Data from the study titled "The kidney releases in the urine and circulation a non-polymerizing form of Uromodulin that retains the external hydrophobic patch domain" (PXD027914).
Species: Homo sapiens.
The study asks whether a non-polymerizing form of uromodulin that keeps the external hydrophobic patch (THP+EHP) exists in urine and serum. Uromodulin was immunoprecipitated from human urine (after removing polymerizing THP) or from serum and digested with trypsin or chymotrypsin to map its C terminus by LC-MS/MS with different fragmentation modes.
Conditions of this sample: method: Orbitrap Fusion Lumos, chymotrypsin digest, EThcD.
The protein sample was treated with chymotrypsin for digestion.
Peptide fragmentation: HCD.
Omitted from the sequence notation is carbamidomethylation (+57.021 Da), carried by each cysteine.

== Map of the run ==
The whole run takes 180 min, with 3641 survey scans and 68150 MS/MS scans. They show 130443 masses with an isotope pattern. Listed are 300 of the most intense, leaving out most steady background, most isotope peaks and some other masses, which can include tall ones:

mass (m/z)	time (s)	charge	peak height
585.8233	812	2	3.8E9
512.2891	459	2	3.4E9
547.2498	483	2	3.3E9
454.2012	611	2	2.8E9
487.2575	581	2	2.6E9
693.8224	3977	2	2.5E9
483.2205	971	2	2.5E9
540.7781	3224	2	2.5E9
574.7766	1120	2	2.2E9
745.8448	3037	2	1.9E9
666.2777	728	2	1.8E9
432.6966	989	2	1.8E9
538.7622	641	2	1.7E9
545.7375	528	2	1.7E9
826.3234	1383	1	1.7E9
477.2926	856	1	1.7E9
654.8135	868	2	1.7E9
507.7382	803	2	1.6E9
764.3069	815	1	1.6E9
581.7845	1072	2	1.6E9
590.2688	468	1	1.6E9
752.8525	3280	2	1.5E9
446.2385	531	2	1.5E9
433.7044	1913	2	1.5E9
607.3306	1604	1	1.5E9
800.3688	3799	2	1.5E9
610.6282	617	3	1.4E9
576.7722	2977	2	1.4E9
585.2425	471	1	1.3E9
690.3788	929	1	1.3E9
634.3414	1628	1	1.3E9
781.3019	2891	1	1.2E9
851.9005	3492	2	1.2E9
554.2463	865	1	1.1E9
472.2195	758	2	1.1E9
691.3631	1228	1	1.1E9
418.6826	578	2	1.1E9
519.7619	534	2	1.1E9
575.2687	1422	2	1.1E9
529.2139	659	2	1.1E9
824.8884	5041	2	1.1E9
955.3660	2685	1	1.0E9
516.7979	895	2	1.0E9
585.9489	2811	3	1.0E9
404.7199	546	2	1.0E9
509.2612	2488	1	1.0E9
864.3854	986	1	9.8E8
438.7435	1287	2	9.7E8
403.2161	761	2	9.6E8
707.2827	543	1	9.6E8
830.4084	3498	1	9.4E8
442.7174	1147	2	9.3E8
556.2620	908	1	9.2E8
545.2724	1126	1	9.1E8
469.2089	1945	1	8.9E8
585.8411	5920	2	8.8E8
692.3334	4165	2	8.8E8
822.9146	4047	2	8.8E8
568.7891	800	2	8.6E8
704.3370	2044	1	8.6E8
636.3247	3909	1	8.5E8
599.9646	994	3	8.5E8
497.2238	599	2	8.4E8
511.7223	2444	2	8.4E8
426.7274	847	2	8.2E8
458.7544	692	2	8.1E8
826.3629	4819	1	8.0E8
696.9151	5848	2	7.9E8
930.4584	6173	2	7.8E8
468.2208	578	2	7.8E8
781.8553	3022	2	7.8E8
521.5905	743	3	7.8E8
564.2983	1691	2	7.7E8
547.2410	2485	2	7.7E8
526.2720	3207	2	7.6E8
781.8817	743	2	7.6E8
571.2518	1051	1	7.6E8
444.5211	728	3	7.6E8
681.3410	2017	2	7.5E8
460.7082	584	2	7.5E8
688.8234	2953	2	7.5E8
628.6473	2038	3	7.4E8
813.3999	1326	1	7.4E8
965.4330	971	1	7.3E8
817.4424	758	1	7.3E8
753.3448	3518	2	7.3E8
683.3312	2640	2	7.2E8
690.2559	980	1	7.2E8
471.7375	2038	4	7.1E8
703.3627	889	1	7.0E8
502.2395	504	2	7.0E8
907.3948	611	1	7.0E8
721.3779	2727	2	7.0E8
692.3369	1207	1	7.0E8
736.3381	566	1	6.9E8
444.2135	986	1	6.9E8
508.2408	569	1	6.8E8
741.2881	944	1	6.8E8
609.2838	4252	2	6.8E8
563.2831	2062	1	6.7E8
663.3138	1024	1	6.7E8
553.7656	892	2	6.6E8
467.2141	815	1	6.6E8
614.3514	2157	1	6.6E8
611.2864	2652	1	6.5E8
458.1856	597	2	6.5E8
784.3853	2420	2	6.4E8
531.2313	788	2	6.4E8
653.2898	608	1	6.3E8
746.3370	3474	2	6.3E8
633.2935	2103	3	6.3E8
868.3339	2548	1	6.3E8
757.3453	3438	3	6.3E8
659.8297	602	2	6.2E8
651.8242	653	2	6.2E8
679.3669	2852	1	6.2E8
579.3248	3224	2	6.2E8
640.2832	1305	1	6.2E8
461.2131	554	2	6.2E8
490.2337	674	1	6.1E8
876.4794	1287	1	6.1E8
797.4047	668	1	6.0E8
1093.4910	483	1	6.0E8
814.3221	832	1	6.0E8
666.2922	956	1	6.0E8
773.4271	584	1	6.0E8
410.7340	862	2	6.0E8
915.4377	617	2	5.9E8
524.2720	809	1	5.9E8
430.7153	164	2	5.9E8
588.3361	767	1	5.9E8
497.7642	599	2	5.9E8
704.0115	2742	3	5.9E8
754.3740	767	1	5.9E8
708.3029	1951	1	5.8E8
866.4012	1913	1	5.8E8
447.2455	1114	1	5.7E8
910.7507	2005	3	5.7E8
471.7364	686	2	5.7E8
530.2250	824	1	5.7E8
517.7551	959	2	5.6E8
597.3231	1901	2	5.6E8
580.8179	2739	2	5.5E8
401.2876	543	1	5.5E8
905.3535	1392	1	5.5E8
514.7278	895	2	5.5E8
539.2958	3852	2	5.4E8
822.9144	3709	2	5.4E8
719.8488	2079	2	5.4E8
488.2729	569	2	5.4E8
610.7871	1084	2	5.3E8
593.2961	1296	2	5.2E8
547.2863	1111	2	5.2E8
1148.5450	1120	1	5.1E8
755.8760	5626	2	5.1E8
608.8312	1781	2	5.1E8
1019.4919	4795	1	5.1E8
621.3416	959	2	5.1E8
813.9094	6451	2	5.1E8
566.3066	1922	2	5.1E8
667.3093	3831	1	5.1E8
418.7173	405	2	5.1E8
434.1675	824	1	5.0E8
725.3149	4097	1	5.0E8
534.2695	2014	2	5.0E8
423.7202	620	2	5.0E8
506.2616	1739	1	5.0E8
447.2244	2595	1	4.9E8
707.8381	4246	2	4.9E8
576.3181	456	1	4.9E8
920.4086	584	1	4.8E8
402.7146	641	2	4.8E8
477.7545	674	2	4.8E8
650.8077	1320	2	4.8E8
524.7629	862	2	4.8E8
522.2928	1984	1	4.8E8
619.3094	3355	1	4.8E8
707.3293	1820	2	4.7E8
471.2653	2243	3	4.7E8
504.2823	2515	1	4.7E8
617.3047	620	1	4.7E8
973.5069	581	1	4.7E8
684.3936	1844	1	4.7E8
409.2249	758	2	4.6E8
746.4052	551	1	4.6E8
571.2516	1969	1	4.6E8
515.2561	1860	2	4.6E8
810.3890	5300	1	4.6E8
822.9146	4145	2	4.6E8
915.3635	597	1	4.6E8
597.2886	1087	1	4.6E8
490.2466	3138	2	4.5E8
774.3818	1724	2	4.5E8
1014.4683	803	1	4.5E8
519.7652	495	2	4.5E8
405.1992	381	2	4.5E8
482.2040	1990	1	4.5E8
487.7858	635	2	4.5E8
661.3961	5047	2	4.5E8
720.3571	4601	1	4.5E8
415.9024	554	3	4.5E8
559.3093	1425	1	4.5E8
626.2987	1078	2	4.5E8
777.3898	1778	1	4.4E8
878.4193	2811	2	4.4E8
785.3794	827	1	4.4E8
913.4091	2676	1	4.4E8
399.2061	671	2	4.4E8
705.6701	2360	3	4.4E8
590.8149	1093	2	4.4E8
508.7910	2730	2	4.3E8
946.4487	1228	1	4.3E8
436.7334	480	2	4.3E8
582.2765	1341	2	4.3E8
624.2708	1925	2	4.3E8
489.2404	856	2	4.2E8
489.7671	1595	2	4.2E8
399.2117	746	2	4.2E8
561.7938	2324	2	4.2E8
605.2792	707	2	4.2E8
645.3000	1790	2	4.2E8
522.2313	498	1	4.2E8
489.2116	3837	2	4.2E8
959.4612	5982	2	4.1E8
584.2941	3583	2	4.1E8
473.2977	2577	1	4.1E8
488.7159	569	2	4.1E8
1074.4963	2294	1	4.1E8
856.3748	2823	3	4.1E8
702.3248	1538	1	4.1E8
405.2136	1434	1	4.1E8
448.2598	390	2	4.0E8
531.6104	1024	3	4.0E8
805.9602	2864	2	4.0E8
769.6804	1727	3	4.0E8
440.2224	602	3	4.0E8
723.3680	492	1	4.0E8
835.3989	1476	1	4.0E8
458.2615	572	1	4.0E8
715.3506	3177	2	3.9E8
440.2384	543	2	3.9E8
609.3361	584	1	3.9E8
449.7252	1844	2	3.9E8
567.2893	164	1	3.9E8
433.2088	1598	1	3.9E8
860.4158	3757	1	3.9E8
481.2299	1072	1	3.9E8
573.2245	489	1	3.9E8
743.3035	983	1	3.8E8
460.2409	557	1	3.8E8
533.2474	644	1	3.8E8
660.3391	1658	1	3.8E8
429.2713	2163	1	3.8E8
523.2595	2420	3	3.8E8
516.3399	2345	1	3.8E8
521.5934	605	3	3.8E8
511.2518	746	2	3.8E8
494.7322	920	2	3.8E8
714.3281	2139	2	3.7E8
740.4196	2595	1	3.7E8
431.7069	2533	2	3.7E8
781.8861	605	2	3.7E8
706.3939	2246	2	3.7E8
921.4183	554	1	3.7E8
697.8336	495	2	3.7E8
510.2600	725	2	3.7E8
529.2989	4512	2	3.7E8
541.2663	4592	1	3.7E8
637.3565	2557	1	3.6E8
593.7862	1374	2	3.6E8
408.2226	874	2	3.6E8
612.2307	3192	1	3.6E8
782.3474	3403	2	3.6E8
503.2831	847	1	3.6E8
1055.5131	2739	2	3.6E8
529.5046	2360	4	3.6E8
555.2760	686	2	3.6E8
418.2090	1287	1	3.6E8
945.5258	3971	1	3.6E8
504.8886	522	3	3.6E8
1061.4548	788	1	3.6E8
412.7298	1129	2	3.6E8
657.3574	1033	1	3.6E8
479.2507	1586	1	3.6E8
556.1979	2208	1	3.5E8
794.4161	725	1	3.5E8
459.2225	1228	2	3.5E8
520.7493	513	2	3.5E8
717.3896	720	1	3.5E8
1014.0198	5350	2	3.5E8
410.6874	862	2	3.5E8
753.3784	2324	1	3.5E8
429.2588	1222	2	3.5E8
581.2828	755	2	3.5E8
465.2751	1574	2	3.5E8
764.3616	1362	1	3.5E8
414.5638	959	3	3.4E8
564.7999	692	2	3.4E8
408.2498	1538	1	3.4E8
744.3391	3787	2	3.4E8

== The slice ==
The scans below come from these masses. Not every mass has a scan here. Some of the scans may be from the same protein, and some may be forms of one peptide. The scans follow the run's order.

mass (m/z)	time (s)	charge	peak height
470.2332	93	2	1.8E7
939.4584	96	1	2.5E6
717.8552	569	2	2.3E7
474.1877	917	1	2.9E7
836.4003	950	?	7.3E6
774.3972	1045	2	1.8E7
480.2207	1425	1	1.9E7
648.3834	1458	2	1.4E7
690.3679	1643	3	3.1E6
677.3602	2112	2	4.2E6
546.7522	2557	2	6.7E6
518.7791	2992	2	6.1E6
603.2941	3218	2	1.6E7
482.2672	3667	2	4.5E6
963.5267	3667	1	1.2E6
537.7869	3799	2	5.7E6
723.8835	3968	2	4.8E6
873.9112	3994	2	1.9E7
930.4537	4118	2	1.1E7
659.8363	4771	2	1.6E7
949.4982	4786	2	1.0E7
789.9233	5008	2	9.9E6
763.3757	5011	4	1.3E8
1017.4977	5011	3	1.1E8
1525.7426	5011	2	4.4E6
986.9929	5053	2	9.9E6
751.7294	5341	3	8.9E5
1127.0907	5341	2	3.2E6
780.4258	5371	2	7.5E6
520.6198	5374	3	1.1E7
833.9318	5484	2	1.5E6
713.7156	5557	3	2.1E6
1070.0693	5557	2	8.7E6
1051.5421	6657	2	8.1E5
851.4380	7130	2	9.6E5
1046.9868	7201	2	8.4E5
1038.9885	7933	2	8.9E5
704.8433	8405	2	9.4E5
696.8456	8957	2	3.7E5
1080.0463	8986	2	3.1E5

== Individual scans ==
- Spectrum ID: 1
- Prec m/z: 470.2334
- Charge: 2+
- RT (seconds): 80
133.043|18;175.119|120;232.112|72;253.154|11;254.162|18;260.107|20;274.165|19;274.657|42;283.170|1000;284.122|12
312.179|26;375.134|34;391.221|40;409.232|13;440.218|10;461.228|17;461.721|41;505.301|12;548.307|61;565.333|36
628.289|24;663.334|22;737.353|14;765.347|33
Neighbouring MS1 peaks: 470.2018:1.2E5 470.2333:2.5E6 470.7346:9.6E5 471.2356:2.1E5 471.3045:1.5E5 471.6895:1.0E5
Peptide: CVDPRHR
Est. probability: 98%
From: Inter-alpha-trypsin inhibitor heavy chain H4 (ITIH4, Q14624)
Marked peaks: 283.170 (y4^2), 175.119 (y1), 232.112 (a2), 548.307 (y4-17), 274.657 (y4-17^2), 461.721 (precursor-17^2), 391.221 (PRH internal), 565.333 (y4), 375.134 (b3), 765.347 (b6), 312.179 (y2), 628.289 (b5), 663.334 (y5-17), 260.107 (b2), 133.043 (a1), 254.162 (PR internal), 461.228 (precursor-18^2), 737.353 (a6)

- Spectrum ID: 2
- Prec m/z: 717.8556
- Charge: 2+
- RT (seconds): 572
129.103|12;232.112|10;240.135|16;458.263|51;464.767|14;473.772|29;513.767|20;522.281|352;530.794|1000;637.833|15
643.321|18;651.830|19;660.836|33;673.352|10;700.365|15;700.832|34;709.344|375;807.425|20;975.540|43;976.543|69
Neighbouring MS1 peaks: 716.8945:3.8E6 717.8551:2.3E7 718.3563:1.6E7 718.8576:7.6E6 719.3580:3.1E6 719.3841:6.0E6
Peptide: CVDPRHRQGPVN
Est. probability: 80%
From: Inter-alpha-trypsin inhibitor heavy chain H4 (ITIH4, Q14624), if the peptide is right
Marked peaks: 530.794 (y9^2), 709.344 (precursor-17^2), 522.281 (y9-17^2), 807.425 (y7), 651.830 (b11^2), 643.321 (b11-17^2), 637.833 (y11^2), 232.112 (a2)

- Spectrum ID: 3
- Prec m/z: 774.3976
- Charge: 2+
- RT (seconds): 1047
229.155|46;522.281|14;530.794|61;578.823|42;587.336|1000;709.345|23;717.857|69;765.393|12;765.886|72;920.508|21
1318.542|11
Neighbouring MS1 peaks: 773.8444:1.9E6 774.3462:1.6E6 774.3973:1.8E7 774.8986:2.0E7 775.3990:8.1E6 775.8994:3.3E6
Peptide: CVDPRHRQGPVNL
Est. probability: 60%
From: Inter-alpha-trypsin inhibitor heavy chain H4 (ITIH4, Q14624), if the peptide is right
Marked peaks: 587.336 (y10^2), 765.886 (precursor-17^2), 578.823 (y10-17^2), 920.508 (y8), 765.393 (precursor-18^2)

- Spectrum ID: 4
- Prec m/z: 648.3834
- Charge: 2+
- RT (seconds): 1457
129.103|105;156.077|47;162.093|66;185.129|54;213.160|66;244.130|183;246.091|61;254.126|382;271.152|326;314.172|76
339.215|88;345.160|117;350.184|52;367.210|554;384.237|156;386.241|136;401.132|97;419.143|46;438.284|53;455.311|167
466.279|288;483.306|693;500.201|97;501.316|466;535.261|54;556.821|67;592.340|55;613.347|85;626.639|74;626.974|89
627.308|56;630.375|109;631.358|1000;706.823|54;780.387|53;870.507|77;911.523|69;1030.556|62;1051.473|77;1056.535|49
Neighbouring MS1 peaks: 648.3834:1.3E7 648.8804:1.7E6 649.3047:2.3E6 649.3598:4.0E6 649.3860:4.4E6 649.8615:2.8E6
Peptide: not identified

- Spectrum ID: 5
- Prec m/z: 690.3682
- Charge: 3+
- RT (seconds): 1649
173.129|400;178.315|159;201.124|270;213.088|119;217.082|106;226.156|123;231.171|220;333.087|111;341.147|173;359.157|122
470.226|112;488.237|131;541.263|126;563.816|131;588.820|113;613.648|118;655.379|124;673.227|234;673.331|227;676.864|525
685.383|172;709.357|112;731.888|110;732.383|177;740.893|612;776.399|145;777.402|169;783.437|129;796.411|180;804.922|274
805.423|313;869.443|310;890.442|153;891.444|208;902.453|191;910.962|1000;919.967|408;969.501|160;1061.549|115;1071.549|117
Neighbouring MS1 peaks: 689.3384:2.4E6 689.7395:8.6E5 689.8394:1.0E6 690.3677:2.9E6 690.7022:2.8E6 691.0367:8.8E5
Peptide: KPTLSQQQKSPEQQETVL
Est. probability: 99%
From: Inter-alpha-trypsin inhibitor heavy chain H4 (ITIH4, Q14624)
Marked peaks: 910.962 (b16-18^2), 740.893 (b13^2), 676.864 (b12^2), 919.967 (b16^2), 173.129 (LS-28 internal), 805.423 (b14^2 M+1), 869.443 (b15^2), 804.922 (b14^2), 201.124 (LS internal), 231.171 (y2), 796.411 (b14-17^2), 732.383 (b13-17^2), 341.147 (QET-18 internal), 969.501 (b17^2), 563.816 (b10^2), 783.437 (b7), 655.379 (b6), 226.156 (b2), 359.157 (QET internal), 731.888 (b13-18^2)

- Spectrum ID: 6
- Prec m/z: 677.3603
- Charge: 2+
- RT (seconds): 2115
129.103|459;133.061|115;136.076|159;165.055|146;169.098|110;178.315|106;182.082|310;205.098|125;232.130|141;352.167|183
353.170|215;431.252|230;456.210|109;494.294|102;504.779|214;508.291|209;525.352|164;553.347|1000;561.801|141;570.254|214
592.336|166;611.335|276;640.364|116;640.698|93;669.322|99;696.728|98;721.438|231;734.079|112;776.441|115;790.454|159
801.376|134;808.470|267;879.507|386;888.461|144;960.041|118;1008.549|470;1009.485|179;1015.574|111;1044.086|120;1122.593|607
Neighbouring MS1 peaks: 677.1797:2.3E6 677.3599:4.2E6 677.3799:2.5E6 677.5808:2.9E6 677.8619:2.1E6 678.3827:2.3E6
Peptide: RPSLVPASAENVN
Est. probability: 99%
From: Inter-alpha-trypsin inhibitor heavy chain H4 (ITIH4, Q14624)
Marked peaks: 553.347 (b5), 1122.593 (b11), 1008.549 (b10), 879.507 (b9), 611.335 (b12^2), 808.470 (b8), 721.438 (b7), 431.252 (b9-18^2), 570.254 (PASAEN internal), 504.779 (b10^2), 525.352 (a5), 790.454 (b8-18), 561.801 (b11^2), 232.130 (y2), 801.376 (y8), 133.061 (y1), 169.098 (PA internal), 456.210 (PASAE internal)

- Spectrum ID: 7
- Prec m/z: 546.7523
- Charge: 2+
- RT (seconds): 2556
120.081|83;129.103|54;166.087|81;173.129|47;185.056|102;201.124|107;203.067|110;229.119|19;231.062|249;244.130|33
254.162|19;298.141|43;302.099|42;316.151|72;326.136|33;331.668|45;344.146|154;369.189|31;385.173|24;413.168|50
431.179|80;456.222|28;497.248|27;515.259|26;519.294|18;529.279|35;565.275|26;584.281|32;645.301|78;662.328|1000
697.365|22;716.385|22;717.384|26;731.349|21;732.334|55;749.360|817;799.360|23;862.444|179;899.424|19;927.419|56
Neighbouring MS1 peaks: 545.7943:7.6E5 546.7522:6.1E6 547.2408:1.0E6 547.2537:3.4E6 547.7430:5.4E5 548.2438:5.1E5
Peptide: DDLSPRDQF
Est. probability: 98%
From: Inter-alpha-trypsin inhibitor heavy chain H4 (ITIH4, Q14624)
Marked peaks: 662.328 (y5), 749.360 (y6), 231.062 (b2), 862.444 (y7), 344.146 (b3), 203.067 (a2), 201.124 (LS internal), 120.081 (immonium F), 166.087 (y1), 431.179 (b4), 645.301 (y5-17), 316.151 (a3), 927.419 (b8), 732.334 (y6-17), 413.168 (b4-18), 173.129 (LS-28 internal), 331.668 (y5^2), 326.136 (b3-18), 369.189 (PRD internal), 456.222 (SPRD internal), 497.248 (PRDQ internal), 565.275 (y4), 799.360 (b7), 731.349 (y6-18), 899.424 (a8), 229.119 (DL internal), 254.162 (PR internal)

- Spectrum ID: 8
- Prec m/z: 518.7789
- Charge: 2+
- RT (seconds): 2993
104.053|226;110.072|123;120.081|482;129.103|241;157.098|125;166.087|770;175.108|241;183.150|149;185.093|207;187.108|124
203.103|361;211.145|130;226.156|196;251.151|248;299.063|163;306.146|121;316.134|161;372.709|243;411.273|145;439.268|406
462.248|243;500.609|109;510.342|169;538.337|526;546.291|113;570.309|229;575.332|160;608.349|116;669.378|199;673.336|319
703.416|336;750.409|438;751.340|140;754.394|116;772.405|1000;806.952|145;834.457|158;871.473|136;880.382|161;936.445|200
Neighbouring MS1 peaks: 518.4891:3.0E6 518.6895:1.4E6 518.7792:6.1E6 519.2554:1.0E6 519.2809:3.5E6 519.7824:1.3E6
Peptide: TTMPKNVVF
Est. probability: 99%
From: Inter-alpha-trypsin inhibitor heavy chain H4 (ITIH4, Q14624)
Marked peaks: 772.405 (b7), 166.087 (y1), 538.337 (PKNVV internal), 120.081 (immonium F), 439.268 (PKNV internal), 203.103 (b2), 703.416 (y6), 673.336 (b6), 175.108 (a2), 104.053 (immonium M), 185.093 (b2-18), 226.156 (PK internal), 316.134 (b3-18), 834.457 (y7), 871.473 (b8), 306.146 (a3), 754.394 (b7-18)

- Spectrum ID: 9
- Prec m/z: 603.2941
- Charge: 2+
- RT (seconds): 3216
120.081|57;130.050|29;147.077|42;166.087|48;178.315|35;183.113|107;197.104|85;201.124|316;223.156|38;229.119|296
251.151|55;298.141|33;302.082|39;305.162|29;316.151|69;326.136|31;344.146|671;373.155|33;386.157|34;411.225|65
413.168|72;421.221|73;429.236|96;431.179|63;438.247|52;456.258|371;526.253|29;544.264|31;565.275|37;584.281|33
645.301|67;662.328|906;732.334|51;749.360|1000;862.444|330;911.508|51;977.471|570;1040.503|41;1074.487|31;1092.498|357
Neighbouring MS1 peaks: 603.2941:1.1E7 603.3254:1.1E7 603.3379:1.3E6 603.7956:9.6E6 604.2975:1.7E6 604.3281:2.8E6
Relative to scan 7, the neutral mass is about 113.08 Da heavier. Shared peaks include scan 7's y1, y4, y5, y6 and y7. Shifted by that mass: scan 7's b2 to 344.146 (b3 here), b4 to 544.264 (b5 here), b8 to 1040.503 (b9 here).
Peptide: LDDLSPRDQF
Est. probability: 99%
From: Inter-alpha-trypsin inhibitor heavy chain H4 (ITIH4, Q14624)
Marked peaks: 749.360 (y6), 662.328 (y5), 344.146 (b3), 977.471 (y8), 1092.498 (y9), 862.444 (y7), 201.124 (a2), 229.119 (b2), 316.151 (a3), 645.301 (y5-17), 431.179 (DDLS internal), 120.081 (immonium F), 732.334 (y6-17), 166.087 (y1), 1040.503 (b9), 565.275 (y4), 544.264 (b5), 326.136 (b3-18), 1074.487 (y9-18), 526.253 (b5-18)

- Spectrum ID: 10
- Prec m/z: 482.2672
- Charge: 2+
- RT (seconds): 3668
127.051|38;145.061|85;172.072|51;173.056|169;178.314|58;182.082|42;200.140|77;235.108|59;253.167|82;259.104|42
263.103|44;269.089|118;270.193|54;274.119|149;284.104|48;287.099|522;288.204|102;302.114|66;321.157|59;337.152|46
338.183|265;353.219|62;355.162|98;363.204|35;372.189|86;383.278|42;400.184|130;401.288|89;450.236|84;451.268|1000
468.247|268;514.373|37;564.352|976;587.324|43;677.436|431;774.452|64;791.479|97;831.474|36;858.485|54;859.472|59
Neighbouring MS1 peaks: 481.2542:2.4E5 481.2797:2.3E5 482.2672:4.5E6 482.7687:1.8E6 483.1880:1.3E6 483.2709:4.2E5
Peptide: DGNLIIRY
Est. probability: 99%
From: Inter-alpha-trypsin inhibitor heavy chain H4 (ITIH4, Q14624)
Marked peaks: 451.268 (y3), 564.352 (y4), 287.099 (b3), 677.436 (y5), 338.183 (y2), 173.056 (b2), 400.184 (b4), 269.089 (b3-18), 791.479 (y6), 372.189 (a4), 145.061 (a2), 774.452 (y6-17), 321.157 (y2-17), 270.193 (IR internal), 172.072 (GN internal), 259.104 (a3), 182.082 (y1), 383.278 (IIR internal), 831.474 (y7-17)

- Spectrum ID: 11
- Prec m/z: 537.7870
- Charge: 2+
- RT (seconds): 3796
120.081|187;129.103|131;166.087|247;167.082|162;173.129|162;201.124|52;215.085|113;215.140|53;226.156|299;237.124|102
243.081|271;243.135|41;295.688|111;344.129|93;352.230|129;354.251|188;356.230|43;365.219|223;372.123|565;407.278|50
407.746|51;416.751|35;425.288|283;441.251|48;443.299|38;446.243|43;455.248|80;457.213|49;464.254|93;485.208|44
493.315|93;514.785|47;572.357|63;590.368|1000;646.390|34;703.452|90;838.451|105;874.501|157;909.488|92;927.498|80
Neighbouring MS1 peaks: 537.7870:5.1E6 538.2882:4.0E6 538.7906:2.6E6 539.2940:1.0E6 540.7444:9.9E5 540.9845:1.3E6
Peptide: [Gln->pyro-Glu]-QMELPKKAF
Est. probability: 99%
From: Inter-alpha-trypsin inhibitor heavy chain H4 (ITIH4, Q14624)
Marked peaks: 590.368 (y5), 372.123 (b3), 226.156 (PK internal), 425.288 (PKKA internal), 243.081 (b2), 166.087 (y1), 365.219 (y3), 354.251 (PKK internal), 120.081 (immonium F), 352.230 (y6^2), 215.085 (a2), 295.688 (y5^2), 838.451 (b7), 237.124 (y2), 493.315 (y4), 344.129 (a3), 909.488 (b8), 703.452 (y6), 455.248 (b8^2), 215.140 (EL-28 internal), 407.746 (y7-18^2), 457.213 (a4), 485.208 (b4), 446.243 (b8-18^2), 243.135 (EL internal), 416.751 (y7^2)

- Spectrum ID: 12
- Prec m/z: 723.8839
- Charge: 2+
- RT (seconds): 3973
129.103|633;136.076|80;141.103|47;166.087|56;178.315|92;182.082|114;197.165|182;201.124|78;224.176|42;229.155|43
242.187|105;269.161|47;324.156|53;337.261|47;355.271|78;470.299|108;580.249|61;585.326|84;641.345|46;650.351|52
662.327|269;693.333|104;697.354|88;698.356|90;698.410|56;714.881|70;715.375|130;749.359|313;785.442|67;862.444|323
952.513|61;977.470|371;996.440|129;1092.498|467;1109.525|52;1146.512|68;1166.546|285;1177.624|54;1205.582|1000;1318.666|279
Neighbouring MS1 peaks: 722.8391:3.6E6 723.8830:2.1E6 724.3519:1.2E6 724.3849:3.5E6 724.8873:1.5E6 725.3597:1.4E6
Compared with scan 9, this peptide measures about 241.18 Da heavier. Recurring here: scan 9's y1, y5, y6, y7, y8 and y9. Shifted by that mass: that scan's b2 to 470.299 (b4 here), b3 to 585.326 (b5 here), b5 to 785.442 (b7 here).
Peptide: KILDDLSPRDQF
Est. probability: 99%
From: Inter-alpha-trypsin inhibitor heavy chain H4 (ITIH4, Q14624)
Marked peaks: 1205.582 (y10), 1092.498 (y9), 977.470 (y8), 862.444 (y7), 749.359 (y6), 1318.666 (y11), 662.327 (y5), 715.375 (precursor-17^2), 470.299 (b4), 242.187 (b2), 585.326 (b5), 201.124 (LS internal), 355.271 (b3), 714.881 (precursor-18^2), 785.442 (b7), 698.410 (b6), 166.087 (y1), 337.261 (b3-18), 641.345 (b11^2), 224.176 (b2-18)

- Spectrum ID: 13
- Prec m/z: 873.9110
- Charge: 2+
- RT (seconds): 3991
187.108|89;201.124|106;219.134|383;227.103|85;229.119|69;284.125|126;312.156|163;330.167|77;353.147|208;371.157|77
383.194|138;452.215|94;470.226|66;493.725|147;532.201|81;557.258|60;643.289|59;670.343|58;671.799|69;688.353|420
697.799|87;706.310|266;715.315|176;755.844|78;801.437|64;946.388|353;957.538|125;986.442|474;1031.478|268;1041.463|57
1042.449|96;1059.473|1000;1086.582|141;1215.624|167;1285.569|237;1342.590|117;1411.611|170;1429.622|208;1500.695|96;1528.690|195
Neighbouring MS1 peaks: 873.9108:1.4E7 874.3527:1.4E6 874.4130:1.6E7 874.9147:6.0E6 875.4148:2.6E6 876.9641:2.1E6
Peptide: DSSNQEERLPEGSVSL
Est. probability: 99%
From: Inter-alpha-trypsin inhibitor heavy chain H4 (ITIH4, Q14624)
Marked peaks: 1059.473 (b9), 688.353 (y7), 219.134 (y2), 946.388 (b8), 1031.478 (a9), 706.310 (b13-18^2), 1285.569 (b11), 1429.622 (b13), 1528.690 (b14), 715.315 (b13^2), 1411.611 (b13-18), 1215.624 (y11), 1086.582 (y10), 284.125 (PEG internal), 957.538 (y9), 1342.590 (b12), 201.124 (y2-18), 1042.449 (b9-17), 1500.695 (a14), 187.108 (SV internal), 227.103 (PE internal), 532.201 (b5), 755.844 (b14-18^2), 371.157 (PEGS internal), 671.799 (b12^2), 470.226 (PEGSV internal), 801.437 (y8), 557.258 (PEGSVS internal), 643.289 (b11^2), 670.343 (y7-18), 1041.463 (b9-18)

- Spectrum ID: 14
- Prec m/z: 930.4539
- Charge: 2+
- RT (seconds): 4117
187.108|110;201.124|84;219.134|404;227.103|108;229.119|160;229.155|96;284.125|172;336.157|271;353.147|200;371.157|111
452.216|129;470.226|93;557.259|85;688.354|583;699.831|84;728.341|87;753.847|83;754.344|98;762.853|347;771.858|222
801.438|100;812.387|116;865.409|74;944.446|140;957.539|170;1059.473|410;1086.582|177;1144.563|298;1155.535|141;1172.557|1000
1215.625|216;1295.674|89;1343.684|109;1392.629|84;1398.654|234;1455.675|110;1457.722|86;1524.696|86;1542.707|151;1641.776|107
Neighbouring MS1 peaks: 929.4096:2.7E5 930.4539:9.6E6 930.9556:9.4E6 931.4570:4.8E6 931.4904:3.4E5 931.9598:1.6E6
Compared with scan 13, the neutral mass is about 113.09 Da heavier. Shared peaks include scan 13's y2, y7, y8, y9, y10 and y11. Moved by the same mass, divided by the ion's charge: scan 13's b8 to 1059.473 (b9 here), b9 to 1172.557 (b10 here), b11 to 1398.654 (b12 here), b11^2 to 699.831 (b12^2 here), b12 to 1455.675 (b13 here).
Peptide: LDSSNQEERLPEGSVSL
Est. probability: 99%
From: Inter-alpha-trypsin inhibitor heavy chain H4 (ITIH4, Q14624)
Marked peaks: 1172.557 (b10), 688.354 (y7), 1059.473 (b9), 219.134 (y2), 762.853 (b14-18^2), 1144.563 (a10), 1398.654 (b12), 771.858 (b14^2), 1215.625 (y11), 1086.582 (y10), 284.125 (PEG internal), 957.539 (y9), 229.119 (b2), 1542.707 (b14), 1155.535 (b10-17), 812.387 (b15-18^2), 371.157 (PEGS internal), 1455.675 (b13), 187.108 (SV internal), 1343.684 (y12), 227.103 (PE internal), 1641.776 (b15), 801.438 (y8), 470.226 (PEGSV internal), 728.341 (b13^2), 1457.722 (y13), 1524.696 (b14-18), 557.259 (PEGSVS internal), 201.124 (a2), 699.831 (b12^2)

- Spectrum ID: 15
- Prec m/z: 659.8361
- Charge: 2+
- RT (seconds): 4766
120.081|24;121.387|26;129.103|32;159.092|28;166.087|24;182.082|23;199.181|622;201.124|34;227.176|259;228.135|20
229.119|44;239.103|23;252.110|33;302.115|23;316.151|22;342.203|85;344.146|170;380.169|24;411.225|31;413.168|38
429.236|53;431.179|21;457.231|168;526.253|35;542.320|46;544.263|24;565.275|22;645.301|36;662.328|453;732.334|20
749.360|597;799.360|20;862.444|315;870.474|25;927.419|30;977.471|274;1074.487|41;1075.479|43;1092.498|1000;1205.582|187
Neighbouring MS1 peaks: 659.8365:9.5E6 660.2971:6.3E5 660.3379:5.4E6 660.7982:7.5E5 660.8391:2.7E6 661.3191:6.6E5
Relative to scan 9, the neutral mass is about 113.08 Da heavier. The peaks in common include scan 9's y1, y4, y5, y6, y7, y8 and y9. Shifted by that mass: that scan's b2 to 342.203 (b3 here), b3 to 457.231 (b4 here).
Peptide: ILDDLSPRDQF
Est. probability: 99%
From: Inter-alpha-trypsin inhibitor heavy chain H4 (ITIH4, Q14624)
Marked peaks: 1092.498 (y9), 199.181 (a2), 749.360 (y6), 662.328 (y5), 862.444 (y7), 977.471 (y8), 227.176 (b2), 1205.582 (y10), 344.146 (LDD internal), 457.231 (b4), 342.203 (b3), 429.236 (a4), 229.119 (LD internal), 1075.479 (y9-17), 1074.487 (y9-18), 645.301 (y5-17), 201.124 (LS internal), 120.081 (immonium F), 166.087 (y1), 565.275 (y4), 316.151 (DLS internal), 431.179 (DDLS internal), 732.334 (y6-17)

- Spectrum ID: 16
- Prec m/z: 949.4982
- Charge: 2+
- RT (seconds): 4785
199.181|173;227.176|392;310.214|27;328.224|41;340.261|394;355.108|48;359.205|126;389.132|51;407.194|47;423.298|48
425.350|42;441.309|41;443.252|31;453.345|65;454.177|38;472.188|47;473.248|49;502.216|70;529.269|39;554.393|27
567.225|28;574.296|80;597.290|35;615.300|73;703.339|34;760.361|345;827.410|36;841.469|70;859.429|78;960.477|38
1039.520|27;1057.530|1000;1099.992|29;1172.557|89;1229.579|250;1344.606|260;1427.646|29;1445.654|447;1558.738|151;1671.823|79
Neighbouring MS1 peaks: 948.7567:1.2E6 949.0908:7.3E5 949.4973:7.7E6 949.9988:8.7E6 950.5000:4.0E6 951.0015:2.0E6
Peptide: IILLTDGDPTVGETNPRS
Est. probability: 99%
From: Inter-alpha-trypsin inhibitor heavy chain H4 (ITIH4, Q14624)
Marked peaks: 1057.530 (y10), 1445.654 (y14), 340.261 (b3), 227.176 (b2), 760.361 (y7), 1344.606 (y13), 1229.579 (y12), 199.181 (a2), 1558.738 (y15), 359.205 (y3), 1172.557 (y11), 574.296 (y5), 1671.823 (y16), 859.429 (y8), 841.469 (b8), 453.345 (b4), 389.132 (TDGD internal), 473.248 (y4), 425.350 (a4), 441.309 (ILLT internal), 328.224 (LLT internal), 529.269 (y10^2), 960.477 (y9), 827.410 (y16-18^2), 703.339 (y6), 443.252 (LLTD internal), 1427.646 (y14-18), 310.214 (LLT-18 internal), 554.393 (b5), 1039.520 (y10-18)

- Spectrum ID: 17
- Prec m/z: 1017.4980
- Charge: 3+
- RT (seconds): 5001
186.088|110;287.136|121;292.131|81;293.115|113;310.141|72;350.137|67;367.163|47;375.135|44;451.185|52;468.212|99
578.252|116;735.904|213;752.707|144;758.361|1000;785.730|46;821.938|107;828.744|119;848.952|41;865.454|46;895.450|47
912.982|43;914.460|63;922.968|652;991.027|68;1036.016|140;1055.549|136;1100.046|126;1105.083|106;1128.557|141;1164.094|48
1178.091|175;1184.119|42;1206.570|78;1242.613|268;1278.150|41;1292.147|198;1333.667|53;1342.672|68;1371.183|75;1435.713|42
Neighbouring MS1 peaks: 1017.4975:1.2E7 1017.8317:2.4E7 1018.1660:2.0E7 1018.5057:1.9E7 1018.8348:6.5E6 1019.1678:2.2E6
Peptide: CVDPRHRQGPVNLLSDPEQGVEVTGQY
Est. probability: 90%
From: Inter-alpha-trypsin inhibitor heavy chain H4 (ITIH4, Q14624)
Marked peaks: 922.968 (b16^2), 1242.613 (b22^2), 1292.147 (b23^2), 1178.091 (b21^2), 1128.557 (b20^2), 1036.016 (b18^2), 1100.046 (b19^2), 287.136 (TGQ internal), 293.115 (y2-17), 186.088 (QG internal), 821.938 (b14^2), 468.212 (y4), 292.131 (y2-18), 1206.570 (y11), 1371.183 (b25^2), 310.141 (y2), 1342.672 (b24^2), 350.137 (y3-17), 914.460 (b16-17^2), 1333.667 (b24-18^2), 451.185 (y4-17), 367.163 (y3), 865.454 (b15^2), 375.135 (b3)

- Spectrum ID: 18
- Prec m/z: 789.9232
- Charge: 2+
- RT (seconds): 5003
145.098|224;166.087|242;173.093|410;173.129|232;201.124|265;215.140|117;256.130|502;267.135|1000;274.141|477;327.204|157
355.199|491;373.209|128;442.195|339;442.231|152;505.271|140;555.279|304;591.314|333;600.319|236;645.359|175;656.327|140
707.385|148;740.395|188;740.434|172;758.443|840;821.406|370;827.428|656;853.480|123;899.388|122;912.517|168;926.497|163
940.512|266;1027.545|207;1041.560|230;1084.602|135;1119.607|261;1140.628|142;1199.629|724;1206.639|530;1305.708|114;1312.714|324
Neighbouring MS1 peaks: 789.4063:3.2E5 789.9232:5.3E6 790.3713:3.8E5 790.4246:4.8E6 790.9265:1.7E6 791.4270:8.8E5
Peptide: TATVSGKLPTQN[Deamidated]ITF
Est. probability: 98%
From: Inter-alpha-trypsin inhibitor heavy chain H4 (ITIH4, Q14624)
Marked peaks: 267.135 (y2), 758.443 (b8), 1199.629 (b12), 1206.639 (y11), 256.130 (b3-18), 355.199 (b4-18), 274.141 (b3), 173.093 (b2), 821.406 (y7), 442.195 (PTQN[Deamidated] internal), 591.314 (b12-18^2), 1312.714 (b13), 555.279 (PTQN[Deamidated]I internal), 201.124 (TV internal), 1119.607 (y10), 166.087 (y1), 600.319 (b12^2), 173.129 (TV-28 internal), 145.098 (a2), 645.359 (b7), 740.434 (b8-18), 442.231 (b5-18), 707.385 (b14^2), 656.327 (PTQN[Deamidated]IT internal), 1084.602 (b11), 373.209 (b4), 215.140 (IT internal), 1305.708 (y12)

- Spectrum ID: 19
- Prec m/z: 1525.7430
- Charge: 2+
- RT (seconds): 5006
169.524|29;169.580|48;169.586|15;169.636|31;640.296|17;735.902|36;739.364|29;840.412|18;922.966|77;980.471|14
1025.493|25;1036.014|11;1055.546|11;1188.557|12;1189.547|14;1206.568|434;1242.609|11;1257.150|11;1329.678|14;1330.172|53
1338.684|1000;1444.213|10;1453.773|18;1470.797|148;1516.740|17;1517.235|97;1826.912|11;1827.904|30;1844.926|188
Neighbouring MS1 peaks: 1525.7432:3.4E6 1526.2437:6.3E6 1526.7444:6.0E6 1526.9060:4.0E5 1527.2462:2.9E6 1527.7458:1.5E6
Same neutral mass as scan 17, in a different charge state and at about the same time. The peaks in common include that scan's b16^2, b18^2, b22^2 and y11.
Peptide: CVDPRHRQGPVNLLSDPEQGVEVTGQY
Est. probability: 60%
From: Inter-alpha-trypsin inhibitor heavy chain H4 (ITIH4, Q14624), if the peptide is right
Marked peaks: 1338.684 (y24^2), 1206.568 (y11), 1844.926 (b16), 1517.235 (precursor-17^2), 922.966 (b16^2), 1330.172 (y24-17^2), 1827.904 (b16-17), 640.296 (PEQGVE internal), 1516.740 (precursor-18^2), 1329.678 (y24-18^2), 980.471 (y9), 1189.547 (y11-17), 1188.557 (y11-18), 1826.912 (b16-18), 1036.014 (b18^2), 1242.609 (b22^2)

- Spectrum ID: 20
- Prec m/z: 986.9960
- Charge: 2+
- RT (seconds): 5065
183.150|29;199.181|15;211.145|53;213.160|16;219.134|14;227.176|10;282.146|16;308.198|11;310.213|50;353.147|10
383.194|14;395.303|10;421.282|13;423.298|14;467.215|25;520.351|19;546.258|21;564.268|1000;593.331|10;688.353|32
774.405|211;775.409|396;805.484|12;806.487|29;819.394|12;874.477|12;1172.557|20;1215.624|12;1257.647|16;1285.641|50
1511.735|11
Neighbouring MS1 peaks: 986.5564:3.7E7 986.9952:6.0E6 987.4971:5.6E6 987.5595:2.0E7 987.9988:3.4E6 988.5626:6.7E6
Relative to scan 14, the neutral mass is about 113.08 Da heavier. Shared peaks include scan 14's y2, y7 and y11. Shifted by that mass: that scan's b9 to 1172.557 (b10 here), b10 to 1285.641 (b11 here), b12 to 1511.735 (b13 here).
Peptide: LLDSSNQEERLPEGSVSL
Est. probability: 90%
From: Inter-alpha-trypsin inhibitor heavy chain H4 (ITIH4, Q14624)
Marked peaks: 1285.641 (b11), 688.353 (y7), 1172.557 (b10), 1257.647 (a11), 199.181 (a2), 219.134 (y2), 819.394 (b15-18^2), 1215.624 (y11), 1511.735 (b13), 227.176 (b2)

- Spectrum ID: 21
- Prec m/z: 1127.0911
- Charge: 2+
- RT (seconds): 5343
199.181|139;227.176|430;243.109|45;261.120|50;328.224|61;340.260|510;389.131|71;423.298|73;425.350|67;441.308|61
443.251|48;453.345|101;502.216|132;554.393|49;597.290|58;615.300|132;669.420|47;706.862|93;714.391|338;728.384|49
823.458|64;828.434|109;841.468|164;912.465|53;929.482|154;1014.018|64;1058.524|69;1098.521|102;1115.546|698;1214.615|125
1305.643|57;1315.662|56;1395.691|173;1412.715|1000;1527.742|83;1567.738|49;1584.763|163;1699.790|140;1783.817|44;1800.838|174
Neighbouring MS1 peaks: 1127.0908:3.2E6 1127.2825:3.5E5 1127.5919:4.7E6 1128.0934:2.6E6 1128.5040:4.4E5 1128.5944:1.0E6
Against scan 16, the neutral mass is about 355.19 Da heavier. Recurring here: scan 16's b2, b3, b4, b5 and b8. Moved by the same mass: that scan's y3 to 714.391 (y6 here), y4 to 828.434 (y7 here), y5 to 929.482 (y8 here), y6 to 1058.524 (y9 here), y7 to 1115.546 (y10 here).
Peptide: IILLTDGDPTVGETNPRSIQN
Est. probability: 99%
From: Inter-alpha-trypsin inhibitor heavy chain H4 (ITIH4, Q14624)
Marked peaks: 1412.715 (y13), 1115.546 (y10), 340.260 (b3), 227.176 (b2), 714.391 (y6), 1800.838 (y17), 1395.691 (y13-17), 841.468 (b8), 1584.763 (y15), 929.482 (y8), 1699.790 (y16), 199.181 (a2), 1214.615 (y11), 828.434 (y7), 1098.521 (y10-17), 453.345 (b4), 706.862 (y13^2), 1527.742 (y14), 389.131 (TDGD internal), 1058.524 (y9), 425.350 (a4), 823.458 (b8-18), 441.308 (ILLT internal), 328.224 (LLT internal), 1315.662 (y12), 261.120 (y2), 554.393 (b5), 1567.738 (y15-17), 443.251 (LLTD internal), 669.420 (b6), 243.109 (y2-18), 1783.817 (y17-17)

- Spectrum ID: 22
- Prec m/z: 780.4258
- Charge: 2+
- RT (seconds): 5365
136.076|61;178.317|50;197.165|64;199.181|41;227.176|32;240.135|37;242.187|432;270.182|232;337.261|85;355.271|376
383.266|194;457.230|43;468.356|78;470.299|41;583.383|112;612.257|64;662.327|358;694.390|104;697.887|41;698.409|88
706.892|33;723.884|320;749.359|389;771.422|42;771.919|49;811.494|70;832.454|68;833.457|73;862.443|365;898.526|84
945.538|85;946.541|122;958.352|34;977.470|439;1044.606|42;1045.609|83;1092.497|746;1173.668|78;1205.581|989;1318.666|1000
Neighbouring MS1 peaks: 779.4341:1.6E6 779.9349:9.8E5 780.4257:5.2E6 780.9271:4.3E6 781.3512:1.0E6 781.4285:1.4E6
Against scan 12, the neutral mass is about 113.08 Da heavier. Recurring here: that scan's y5, y6, y7, y8, y9, y10 and y11. Moved by the same mass: scan 12's b2 to 355.271 (b3 here), b3 to 468.356 (b4 here), b4 to 583.383 (b5 here), b5 to 698.409 (b6 here), b6 to 811.494 (b7 here).
Peptide: IKILDDLSPRDQF
Est. probability: 99%
From: Inter-alpha-trypsin inhibitor heavy chain H4 (ITIH4, Q14624)
Marked peaks: 1318.666 (y11), 1205.581 (y10), 1092.497 (y9), 977.470 (y8), 242.187 (b2), 749.359 (y6), 355.271 (b3), 862.443 (y7), 662.327 (y5), 723.884 (y12^2), 583.383 (b5), 698.409 (b6), 337.261 (b3-18), 898.526 (b8), 468.356 (b4), 811.494 (b7), 771.919 (precursor-17^2), 457.230 (ILDD internal), 771.422 (precursor-18^2), 697.887 (b12^2), 470.299 (KILD internal), 199.181 (IL-28 internal), 227.176 (IL internal)

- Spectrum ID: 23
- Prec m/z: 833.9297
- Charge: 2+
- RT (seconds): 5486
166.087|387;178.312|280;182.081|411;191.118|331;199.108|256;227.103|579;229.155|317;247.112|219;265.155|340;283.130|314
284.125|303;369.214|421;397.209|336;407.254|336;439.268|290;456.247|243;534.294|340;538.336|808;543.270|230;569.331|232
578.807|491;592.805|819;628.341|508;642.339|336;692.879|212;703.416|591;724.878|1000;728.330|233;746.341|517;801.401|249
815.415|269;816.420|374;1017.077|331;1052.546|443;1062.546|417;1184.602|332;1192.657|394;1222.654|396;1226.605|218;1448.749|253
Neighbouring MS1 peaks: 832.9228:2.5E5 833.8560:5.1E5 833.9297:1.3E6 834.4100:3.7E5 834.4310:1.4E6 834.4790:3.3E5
Peptide: FAPEGLTTM[Oxidation]PKNVVF
Est. probability: 90%
From: Inter-alpha-trypsin inhibitor heavy chain H4 (ITIH4, Q14624)
Marked peaks: 724.878 (y13^2), 538.336 (PKNVV internal), 703.416 (y6), 1052.546 (y9), 1222.654 (y11), 166.087 (y1), 265.155 (y2), 397.209 (PEGL internal), 191.118 (a2), 284.125 (PEG internal), 439.268 (PKNV internal), 1448.749 (y13), 692.879 (y13-64^2)

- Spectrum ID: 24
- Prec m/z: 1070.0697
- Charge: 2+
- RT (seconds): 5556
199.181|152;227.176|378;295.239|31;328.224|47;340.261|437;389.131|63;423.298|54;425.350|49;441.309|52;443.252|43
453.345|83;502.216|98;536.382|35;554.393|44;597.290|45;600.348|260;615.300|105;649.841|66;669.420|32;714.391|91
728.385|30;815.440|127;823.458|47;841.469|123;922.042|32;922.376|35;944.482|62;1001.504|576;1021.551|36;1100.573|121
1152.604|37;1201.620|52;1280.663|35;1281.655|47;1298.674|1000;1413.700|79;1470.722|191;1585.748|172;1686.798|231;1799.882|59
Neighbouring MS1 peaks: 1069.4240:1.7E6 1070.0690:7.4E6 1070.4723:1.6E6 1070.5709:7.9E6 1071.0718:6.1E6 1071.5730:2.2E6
Compared with scan 21, this peptide measures about 114.04 Da lighter. The peaks in common include that scan's b2, b3, b4, b5, b6 and b8. Shifted by that mass: that scan's y6 to 600.348 (y5 here), y7 to 714.391 (y6 here), y8 to 815.440 (y7 here), y9 to 944.482 (y8 here), y10 to 1001.504 (y9 here).
Peptide: IILLTDGDPTVGETNPRSIQ
Est. probability: 99%
From: Inter-alpha-trypsin inhibitor heavy chain H4 (ITIH4, Q14624)
Marked peaks: 1298.674 (y12), 1001.504 (y9), 340.261 (b3), 227.176 (b2), 600.348 (y5), 1686.798 (y16), 1470.722 (y14), 1585.748 (y15), 199.181 (a2), 815.440 (y7), 841.469 (b8), 1100.573 (y10), 714.391 (y6), 453.345 (b4), 1413.700 (y13), 649.841 (y12^2), 389.131 (TDGD internal), 944.482 (y8), 1799.882 (y17), 441.309 (ILLT internal), 1201.620 (y11), 425.350 (a4), 328.224 (LLT internal), 1281.655 (y12-17), 823.458 (b8-18), 554.393 (b5), 443.252 (LLTD internal), 1021.551 (b10-18), 1280.663 (y12-18), 536.382 (b5-18), 669.420 (b6)

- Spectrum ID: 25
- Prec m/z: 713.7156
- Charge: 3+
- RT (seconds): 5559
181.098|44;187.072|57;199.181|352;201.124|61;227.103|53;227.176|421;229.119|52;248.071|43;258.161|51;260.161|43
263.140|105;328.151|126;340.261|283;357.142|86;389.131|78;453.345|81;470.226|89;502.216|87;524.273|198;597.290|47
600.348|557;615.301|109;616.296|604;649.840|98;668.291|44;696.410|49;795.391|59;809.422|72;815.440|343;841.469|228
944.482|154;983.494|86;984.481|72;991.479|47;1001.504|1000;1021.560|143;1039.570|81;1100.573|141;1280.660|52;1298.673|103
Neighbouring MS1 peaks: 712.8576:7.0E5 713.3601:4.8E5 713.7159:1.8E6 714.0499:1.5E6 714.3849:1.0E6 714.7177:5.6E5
The same neutral mass as scan 24, in a different charge state and at about the same time. Shared peaks include scan 24's b8, y5, y7, y8, y9, y10, y12 and y12^2.
Peptide: IILLTDGDPTVGETNPRSIQ
Est. probability: 99%
From: Inter-alpha-trypsin inhibitor heavy chain H4 (ITIH4, Q14624)
Marked peaks: 1001.504 (y9), 600.348 (y5), 227.176 (b2), 199.181 (a2), 815.440 (y7), 340.261 (b3), 841.469 (b8), 944.482 (y8), 1021.560 (b10-18), 1100.573 (y10), 1298.673 (y12), 649.840 (y12^2), 983.494 (y9-18), 453.345 (b4), 1039.570 (b10), 389.131 (TDGD internal), 984.481 (y9-17), 201.124 (TV internal), 187.072 (GE internal), 1280.660 (y12-18), 260.161 (y2)

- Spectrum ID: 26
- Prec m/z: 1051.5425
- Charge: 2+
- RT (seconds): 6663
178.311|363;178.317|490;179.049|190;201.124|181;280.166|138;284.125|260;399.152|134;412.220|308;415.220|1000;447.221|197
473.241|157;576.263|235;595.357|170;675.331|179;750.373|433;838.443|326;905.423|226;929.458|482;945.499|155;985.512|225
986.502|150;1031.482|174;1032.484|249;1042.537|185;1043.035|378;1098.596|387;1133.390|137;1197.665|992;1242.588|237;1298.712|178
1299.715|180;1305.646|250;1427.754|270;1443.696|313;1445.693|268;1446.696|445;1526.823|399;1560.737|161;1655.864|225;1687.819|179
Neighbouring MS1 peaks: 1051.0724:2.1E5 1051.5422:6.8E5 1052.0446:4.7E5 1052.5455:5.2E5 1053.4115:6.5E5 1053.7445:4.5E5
Peptide: [Gln->pyro-Glu]-QVKQKGADFLVTEVENGGSL
Est. probability: 90%
From: Pyruvate kinase PKM (PKM, P14618)
Marked peaks: 1197.665 (b11), 1526.823 (b14), 1098.596 (b10), 1043.035 (precursor-17^2), 838.443 (b8), 1427.754 (b13), 576.263 (y6), 905.423 (y9), 985.512 (b9), 1655.864 (b15), 447.221 (y5), 1042.537 (precursor-18^2), 201.124 (y2-18), 1299.715 (b12 M+1), 675.331 (y7), 1298.712 (b12), 595.357 (b5)

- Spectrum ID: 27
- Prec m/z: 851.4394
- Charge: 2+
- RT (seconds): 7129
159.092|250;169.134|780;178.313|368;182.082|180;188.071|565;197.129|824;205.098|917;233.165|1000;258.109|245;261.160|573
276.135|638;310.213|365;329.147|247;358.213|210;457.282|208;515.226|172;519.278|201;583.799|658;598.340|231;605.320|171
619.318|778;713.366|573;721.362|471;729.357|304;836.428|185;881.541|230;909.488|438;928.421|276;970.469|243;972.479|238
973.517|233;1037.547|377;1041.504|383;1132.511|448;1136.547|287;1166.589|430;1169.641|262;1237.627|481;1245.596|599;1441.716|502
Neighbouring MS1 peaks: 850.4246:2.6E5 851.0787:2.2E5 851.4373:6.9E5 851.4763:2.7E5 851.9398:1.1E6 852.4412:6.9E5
Peptide: IFPVLCKDPVQEAW
Est. probability: 99%
From: Pyruvate kinase PKM (PKM, P14618)
Marked peaks: 233.165 (a2), 205.098 (y1), 197.129 (PV internal), 169.134 (PV-28 internal), 276.135 (y2), 1245.596 (y10), 261.160 (b2), 713.366 (PVLCKD internal), 1441.716 (y12), 721.362 (y12^2), 1132.511 (y9), 310.213 (PVL internal), 729.357 (y6), 1169.641 (b10), 159.092 (immonium W), 329.147 (QEA internal), 258.109 (QE internal), 972.479 (y8), 973.517 (b8), 598.340 (PVLCK internal), 358.213 (b3), 457.282 (b4), 515.226 (y4-18)

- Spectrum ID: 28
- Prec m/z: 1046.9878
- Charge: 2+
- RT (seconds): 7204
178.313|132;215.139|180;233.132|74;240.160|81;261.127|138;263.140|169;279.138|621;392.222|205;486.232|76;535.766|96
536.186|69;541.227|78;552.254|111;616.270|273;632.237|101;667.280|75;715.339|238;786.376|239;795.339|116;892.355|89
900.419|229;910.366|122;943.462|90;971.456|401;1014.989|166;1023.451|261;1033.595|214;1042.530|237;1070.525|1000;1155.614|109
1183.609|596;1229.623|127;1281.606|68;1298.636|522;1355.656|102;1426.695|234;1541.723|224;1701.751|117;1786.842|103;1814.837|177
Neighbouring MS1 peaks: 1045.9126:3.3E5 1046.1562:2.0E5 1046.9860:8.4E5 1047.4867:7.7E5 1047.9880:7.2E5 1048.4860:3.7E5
Peptide: RAEGSDVANAVLDGADCIM[Oxidation]L
Est. probability: 99%
From: Pyruvate kinase PKM (PKM, P14618)
Marked peaks: 1070.525 (b11), 279.138 (y2), 1183.609 (b12), 1298.636 (b13), 971.456 (b10), 616.270 (b6), 1023.451 (y9), 786.376 (b8), 715.339 (b7), 1042.530 (a11), 1426.695 (b15), 900.419 (b9), 1541.723 (b16), 392.222 (y3), 215.139 (y2-64), 1814.837 (b18), 1014.989 (precursor-64^2), 261.127 (y2-18), 910.366 (y8), 1701.751 (b17), 795.339 (y7), 552.254 (y4), 1155.614 (a12), 1786.842 (a18), 1355.656 (b14), 535.766 (b11^2), 943.462 (a10), 892.355 (y8-18), 486.232 (b10^2), 667.280 (y5), 536.186 (DCIM[Oxidation] internal), 1281.606 (b13-17)

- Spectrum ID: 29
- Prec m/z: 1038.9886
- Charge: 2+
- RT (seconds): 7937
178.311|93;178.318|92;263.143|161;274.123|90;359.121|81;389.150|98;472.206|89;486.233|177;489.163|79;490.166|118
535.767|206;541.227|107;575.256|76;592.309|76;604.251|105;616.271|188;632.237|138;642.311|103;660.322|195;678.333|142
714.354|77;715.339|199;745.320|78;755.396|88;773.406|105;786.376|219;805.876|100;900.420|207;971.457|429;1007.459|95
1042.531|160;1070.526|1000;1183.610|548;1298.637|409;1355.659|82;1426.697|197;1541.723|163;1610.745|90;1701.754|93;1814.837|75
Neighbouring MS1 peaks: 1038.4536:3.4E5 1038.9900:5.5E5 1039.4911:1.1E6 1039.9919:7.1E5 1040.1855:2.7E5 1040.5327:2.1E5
Against scan 28, the neutral mass is about 16.00 Da lighter. Shared peaks include scan 28's b11^2, b12, b13, b14, b15, b16, b17 and b18. Shifted by that mass: that scan's y2 to 263.143, y9 to 1007.459.
Peptide: RAEGSDVANAVLDGADCIML
Est. probability: 99%
From: Pyruvate kinase PKM (PKM, P14618)
Marked peaks: 1070.526 (b11), 1183.610 (b12), 971.457 (b10), 1298.637 (b13), 786.376 (b8), 900.420 (b9), 535.767 (b11^2), 715.339 (b7), 1426.697 (b15), 616.271 (b6), 486.233 (b10^2), 1541.723 (b16), 263.143 (y2), 1042.531 (a11), 678.333 (b14^2), 389.150 (DCI internal), 1007.459 (y9), 1701.754 (b17), 274.123 (CI internal), 1355.659 (b14), 359.121 (DGAD internal), 592.309 (b12^2), 1814.837 (b18)

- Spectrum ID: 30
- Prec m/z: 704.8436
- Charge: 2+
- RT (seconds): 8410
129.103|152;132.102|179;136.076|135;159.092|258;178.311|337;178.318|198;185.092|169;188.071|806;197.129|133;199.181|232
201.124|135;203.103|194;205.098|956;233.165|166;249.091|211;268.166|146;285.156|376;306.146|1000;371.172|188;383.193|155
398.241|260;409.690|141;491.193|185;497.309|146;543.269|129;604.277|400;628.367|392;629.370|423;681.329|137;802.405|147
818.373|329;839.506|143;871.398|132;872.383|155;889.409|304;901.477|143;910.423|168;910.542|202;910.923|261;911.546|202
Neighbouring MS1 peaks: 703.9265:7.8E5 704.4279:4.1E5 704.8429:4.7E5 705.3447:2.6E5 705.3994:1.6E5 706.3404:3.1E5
Peptide: M[Oxidation]TNQLVDALTTW
Est. probability: 99%
From: Inter-alpha-trypsin inhibitor heavy chain H4 (ITIH4, Q14624)
Marked peaks: 306.146 (y2), 205.098 (y1), 604.277 (b5), 818.373 (b7), 889.409 (b8), 159.092 (immonium W), 249.091 (b2), 491.193 (b4), 185.092 (b2-64), 872.383 (b8-17), 871.398 (b8-18)
Looks chimeric with: VGQLVAPLPLGTGAL (2+, m/z 703.42): 132.102 (y1), 285.156 (b3), 398.241 (b4), 497.309 (b5), 628.367 (y7)

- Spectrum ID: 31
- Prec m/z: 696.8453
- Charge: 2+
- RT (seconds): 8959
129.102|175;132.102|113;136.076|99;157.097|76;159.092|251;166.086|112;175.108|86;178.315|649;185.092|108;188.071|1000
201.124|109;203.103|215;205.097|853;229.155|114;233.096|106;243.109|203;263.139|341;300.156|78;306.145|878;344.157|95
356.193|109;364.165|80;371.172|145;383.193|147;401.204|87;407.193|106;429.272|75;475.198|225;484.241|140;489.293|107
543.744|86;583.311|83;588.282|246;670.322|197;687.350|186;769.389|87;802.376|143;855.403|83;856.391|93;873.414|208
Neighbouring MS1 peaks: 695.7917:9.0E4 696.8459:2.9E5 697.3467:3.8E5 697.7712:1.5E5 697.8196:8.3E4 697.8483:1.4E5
Against scan 30, this peptide measures about 16.00 Da lighter. The peaks in common include that scan's y1 and y2. Shifted by that mass: that scan's b2 to 233.096, b4 to 475.198, b5 to 588.282, b7 to 802.376, b8 to 873.414.
Peptide: MTNQLVDALTTW
Est. probability: 99%
From: Inter-alpha-trypsin inhibitor heavy chain H4 (ITIH4, Q14624)
Marked peaks: 306.145 (y2), 205.097 (y1), 159.092 (immonium W), 588.282 (b5), 475.198 (b4), 203.103 (TT internal), 873.414 (b8), 243.109 (NQ internal), 670.322 (b6-17), 687.350 (b6), 802.376 (b7), 356.193 (NQL internal), 185.092 (TT-18 internal), 407.193 (y3), 233.096 (b2), 344.157 (TNQ internal), 856.391 (b8-17), 401.204 (DALT internal), 175.108 (TT-28 internal), 855.403 (b8-18), 300.156 (DAL internal)

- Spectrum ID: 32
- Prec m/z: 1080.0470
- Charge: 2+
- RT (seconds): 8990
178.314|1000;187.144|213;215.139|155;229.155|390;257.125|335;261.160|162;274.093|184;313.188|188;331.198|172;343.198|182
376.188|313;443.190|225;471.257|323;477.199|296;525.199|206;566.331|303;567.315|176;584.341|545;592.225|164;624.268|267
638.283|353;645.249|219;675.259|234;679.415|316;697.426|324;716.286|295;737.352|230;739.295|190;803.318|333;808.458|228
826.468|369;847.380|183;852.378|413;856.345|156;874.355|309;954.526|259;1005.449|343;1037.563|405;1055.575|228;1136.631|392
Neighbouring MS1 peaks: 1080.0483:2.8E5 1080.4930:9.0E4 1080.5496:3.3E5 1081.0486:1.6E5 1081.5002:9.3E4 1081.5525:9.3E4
Peptide: TIQQLLEQTVSASDADQQAL
Est. probability: 99%
From: Inter-alpha-trypsin inhibitor heavy chain H4 (ITIH4, Q14624)
Marked peaks: 584.341 (b5), 1037.563 (b9-18), 1136.631 (b10-18), 826.468 (b7), 1005.449 (y10), 257.125 (QQ internal), 697.426 (b6), 471.257 (b4), 679.415 (b6-18), 566.331 (b5-18), 954.526 (b8), 808.458 (b7-18), 1055.575 (b9), 443.190 (ADQQ internal), 187.144 (a2), 313.188 (y3-18), 847.380 (y8), 343.198 (b3), 567.315 (b5-17), 331.198 (y3), 215.139 (b2)

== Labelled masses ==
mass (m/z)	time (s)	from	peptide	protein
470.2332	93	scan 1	CVDPRHR	ITIH4
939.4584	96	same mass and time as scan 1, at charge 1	CVDPRHR	ITIH4
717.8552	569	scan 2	CVDPRHRQGPVN (uncertain)	ITIH4, if the peptide is right
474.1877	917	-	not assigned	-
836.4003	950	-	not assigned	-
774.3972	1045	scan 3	CVDPRHRQGPVNL (uncertain)	ITIH4, if the peptide is right
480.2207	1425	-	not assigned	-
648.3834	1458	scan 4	not assigned	-
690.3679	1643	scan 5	KPTLSQQQKSPEQQETVL	ITIH4
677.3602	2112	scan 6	RPSLVPASAENVN	ITIH4
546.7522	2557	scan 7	DDLSPRDQF	ITIH4
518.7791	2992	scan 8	TTMPKNVVF	ITIH4
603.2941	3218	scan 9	LDDLSPRDQF	ITIH4
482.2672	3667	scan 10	DGNLIIRY	ITIH4
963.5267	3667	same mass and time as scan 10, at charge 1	DGNLIIRY	ITIH4
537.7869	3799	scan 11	[Gln->pyro-Glu]-QMELPKKAF	ITIH4
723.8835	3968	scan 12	KILDDLSPRDQF	ITIH4
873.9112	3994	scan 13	DSSNQEERLPEGSVSL	ITIH4
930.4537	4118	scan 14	LDSSNQEERLPEGSVSL	ITIH4
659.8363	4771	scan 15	ILDDLSPRDQF	ITIH4
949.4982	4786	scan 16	IILLTDGDPTVGETNPRS	ITIH4
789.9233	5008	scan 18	TATVSGKLPTQN[Deamidated]ITF	ITIH4
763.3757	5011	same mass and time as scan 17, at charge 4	CVDPRHRQGPVNLLSDPEQGVEVTGQY	ITIH4
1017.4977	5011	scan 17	CVDPRHRQGPVNLLSDPEQGVEVTGQY	ITIH4
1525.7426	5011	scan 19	CVDPRHRQGPVNLLSDPEQGVEVTGQY (uncertain)	ITIH4, if the peptide is right
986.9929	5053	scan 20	LLDSSNQEERLPEGSVSL	ITIH4
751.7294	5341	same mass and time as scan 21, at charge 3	IILLTDGDPTVGETNPRSIQN	ITIH4
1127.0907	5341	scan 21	IILLTDGDPTVGETNPRSIQN	ITIH4
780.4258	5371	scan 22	IKILDDLSPRDQF	ITIH4
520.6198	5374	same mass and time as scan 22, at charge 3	IKILDDLSPRDQF	ITIH4
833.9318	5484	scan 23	FAPEGLTTM[Oxidation]PKNVVF	ITIH4
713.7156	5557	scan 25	IILLTDGDPTVGETNPRSIQ	ITIH4
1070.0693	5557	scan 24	IILLTDGDPTVGETNPRSIQ	ITIH4
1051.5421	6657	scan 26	[Gln->pyro-Glu]-QVKQKGADFLVTEVENGGSL	PKM
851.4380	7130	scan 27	IFPVLCKDPVQEAW	PKM
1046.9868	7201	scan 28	RAEGSDVANAVLDGADCIM[Oxidation]L	PKM
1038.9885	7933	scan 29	RAEGSDVANAVLDGADCIML	PKM
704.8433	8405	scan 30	M[Oxidation]TNQLVDALTTW	ITIH4
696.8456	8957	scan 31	MTNQLVDALTTW	ITIH4
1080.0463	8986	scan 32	TIQQLLEQTVSASDADQQAL	ITIH4

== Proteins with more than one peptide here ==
- Scans 1, 5, 6, 7, 8, 9, 10, 11, 12, 13, 14, 15, 16, 17, 18, 20, 21, 22, 23, 24, 25, 30, 31 and 32: 22 peptides of Inter-alpha-trypsin inhibitor heavy chain H4 (ITIH4, Q14624). These scans cover residues 70-78, 194-205, 216-241, 263-277, 298-310, 323-335, 362-400, 506-520, 552-571 and 747-773 of its 930 residues. Scans 2, 3 and 19 may belong here too.
- Scans 26, 27, 28 and 29: 3 peptides of Pyruvate kinase PKM (PKM, P14618). These scans cover residues 184-203, 342-361 and 469-482 of its 531 residues.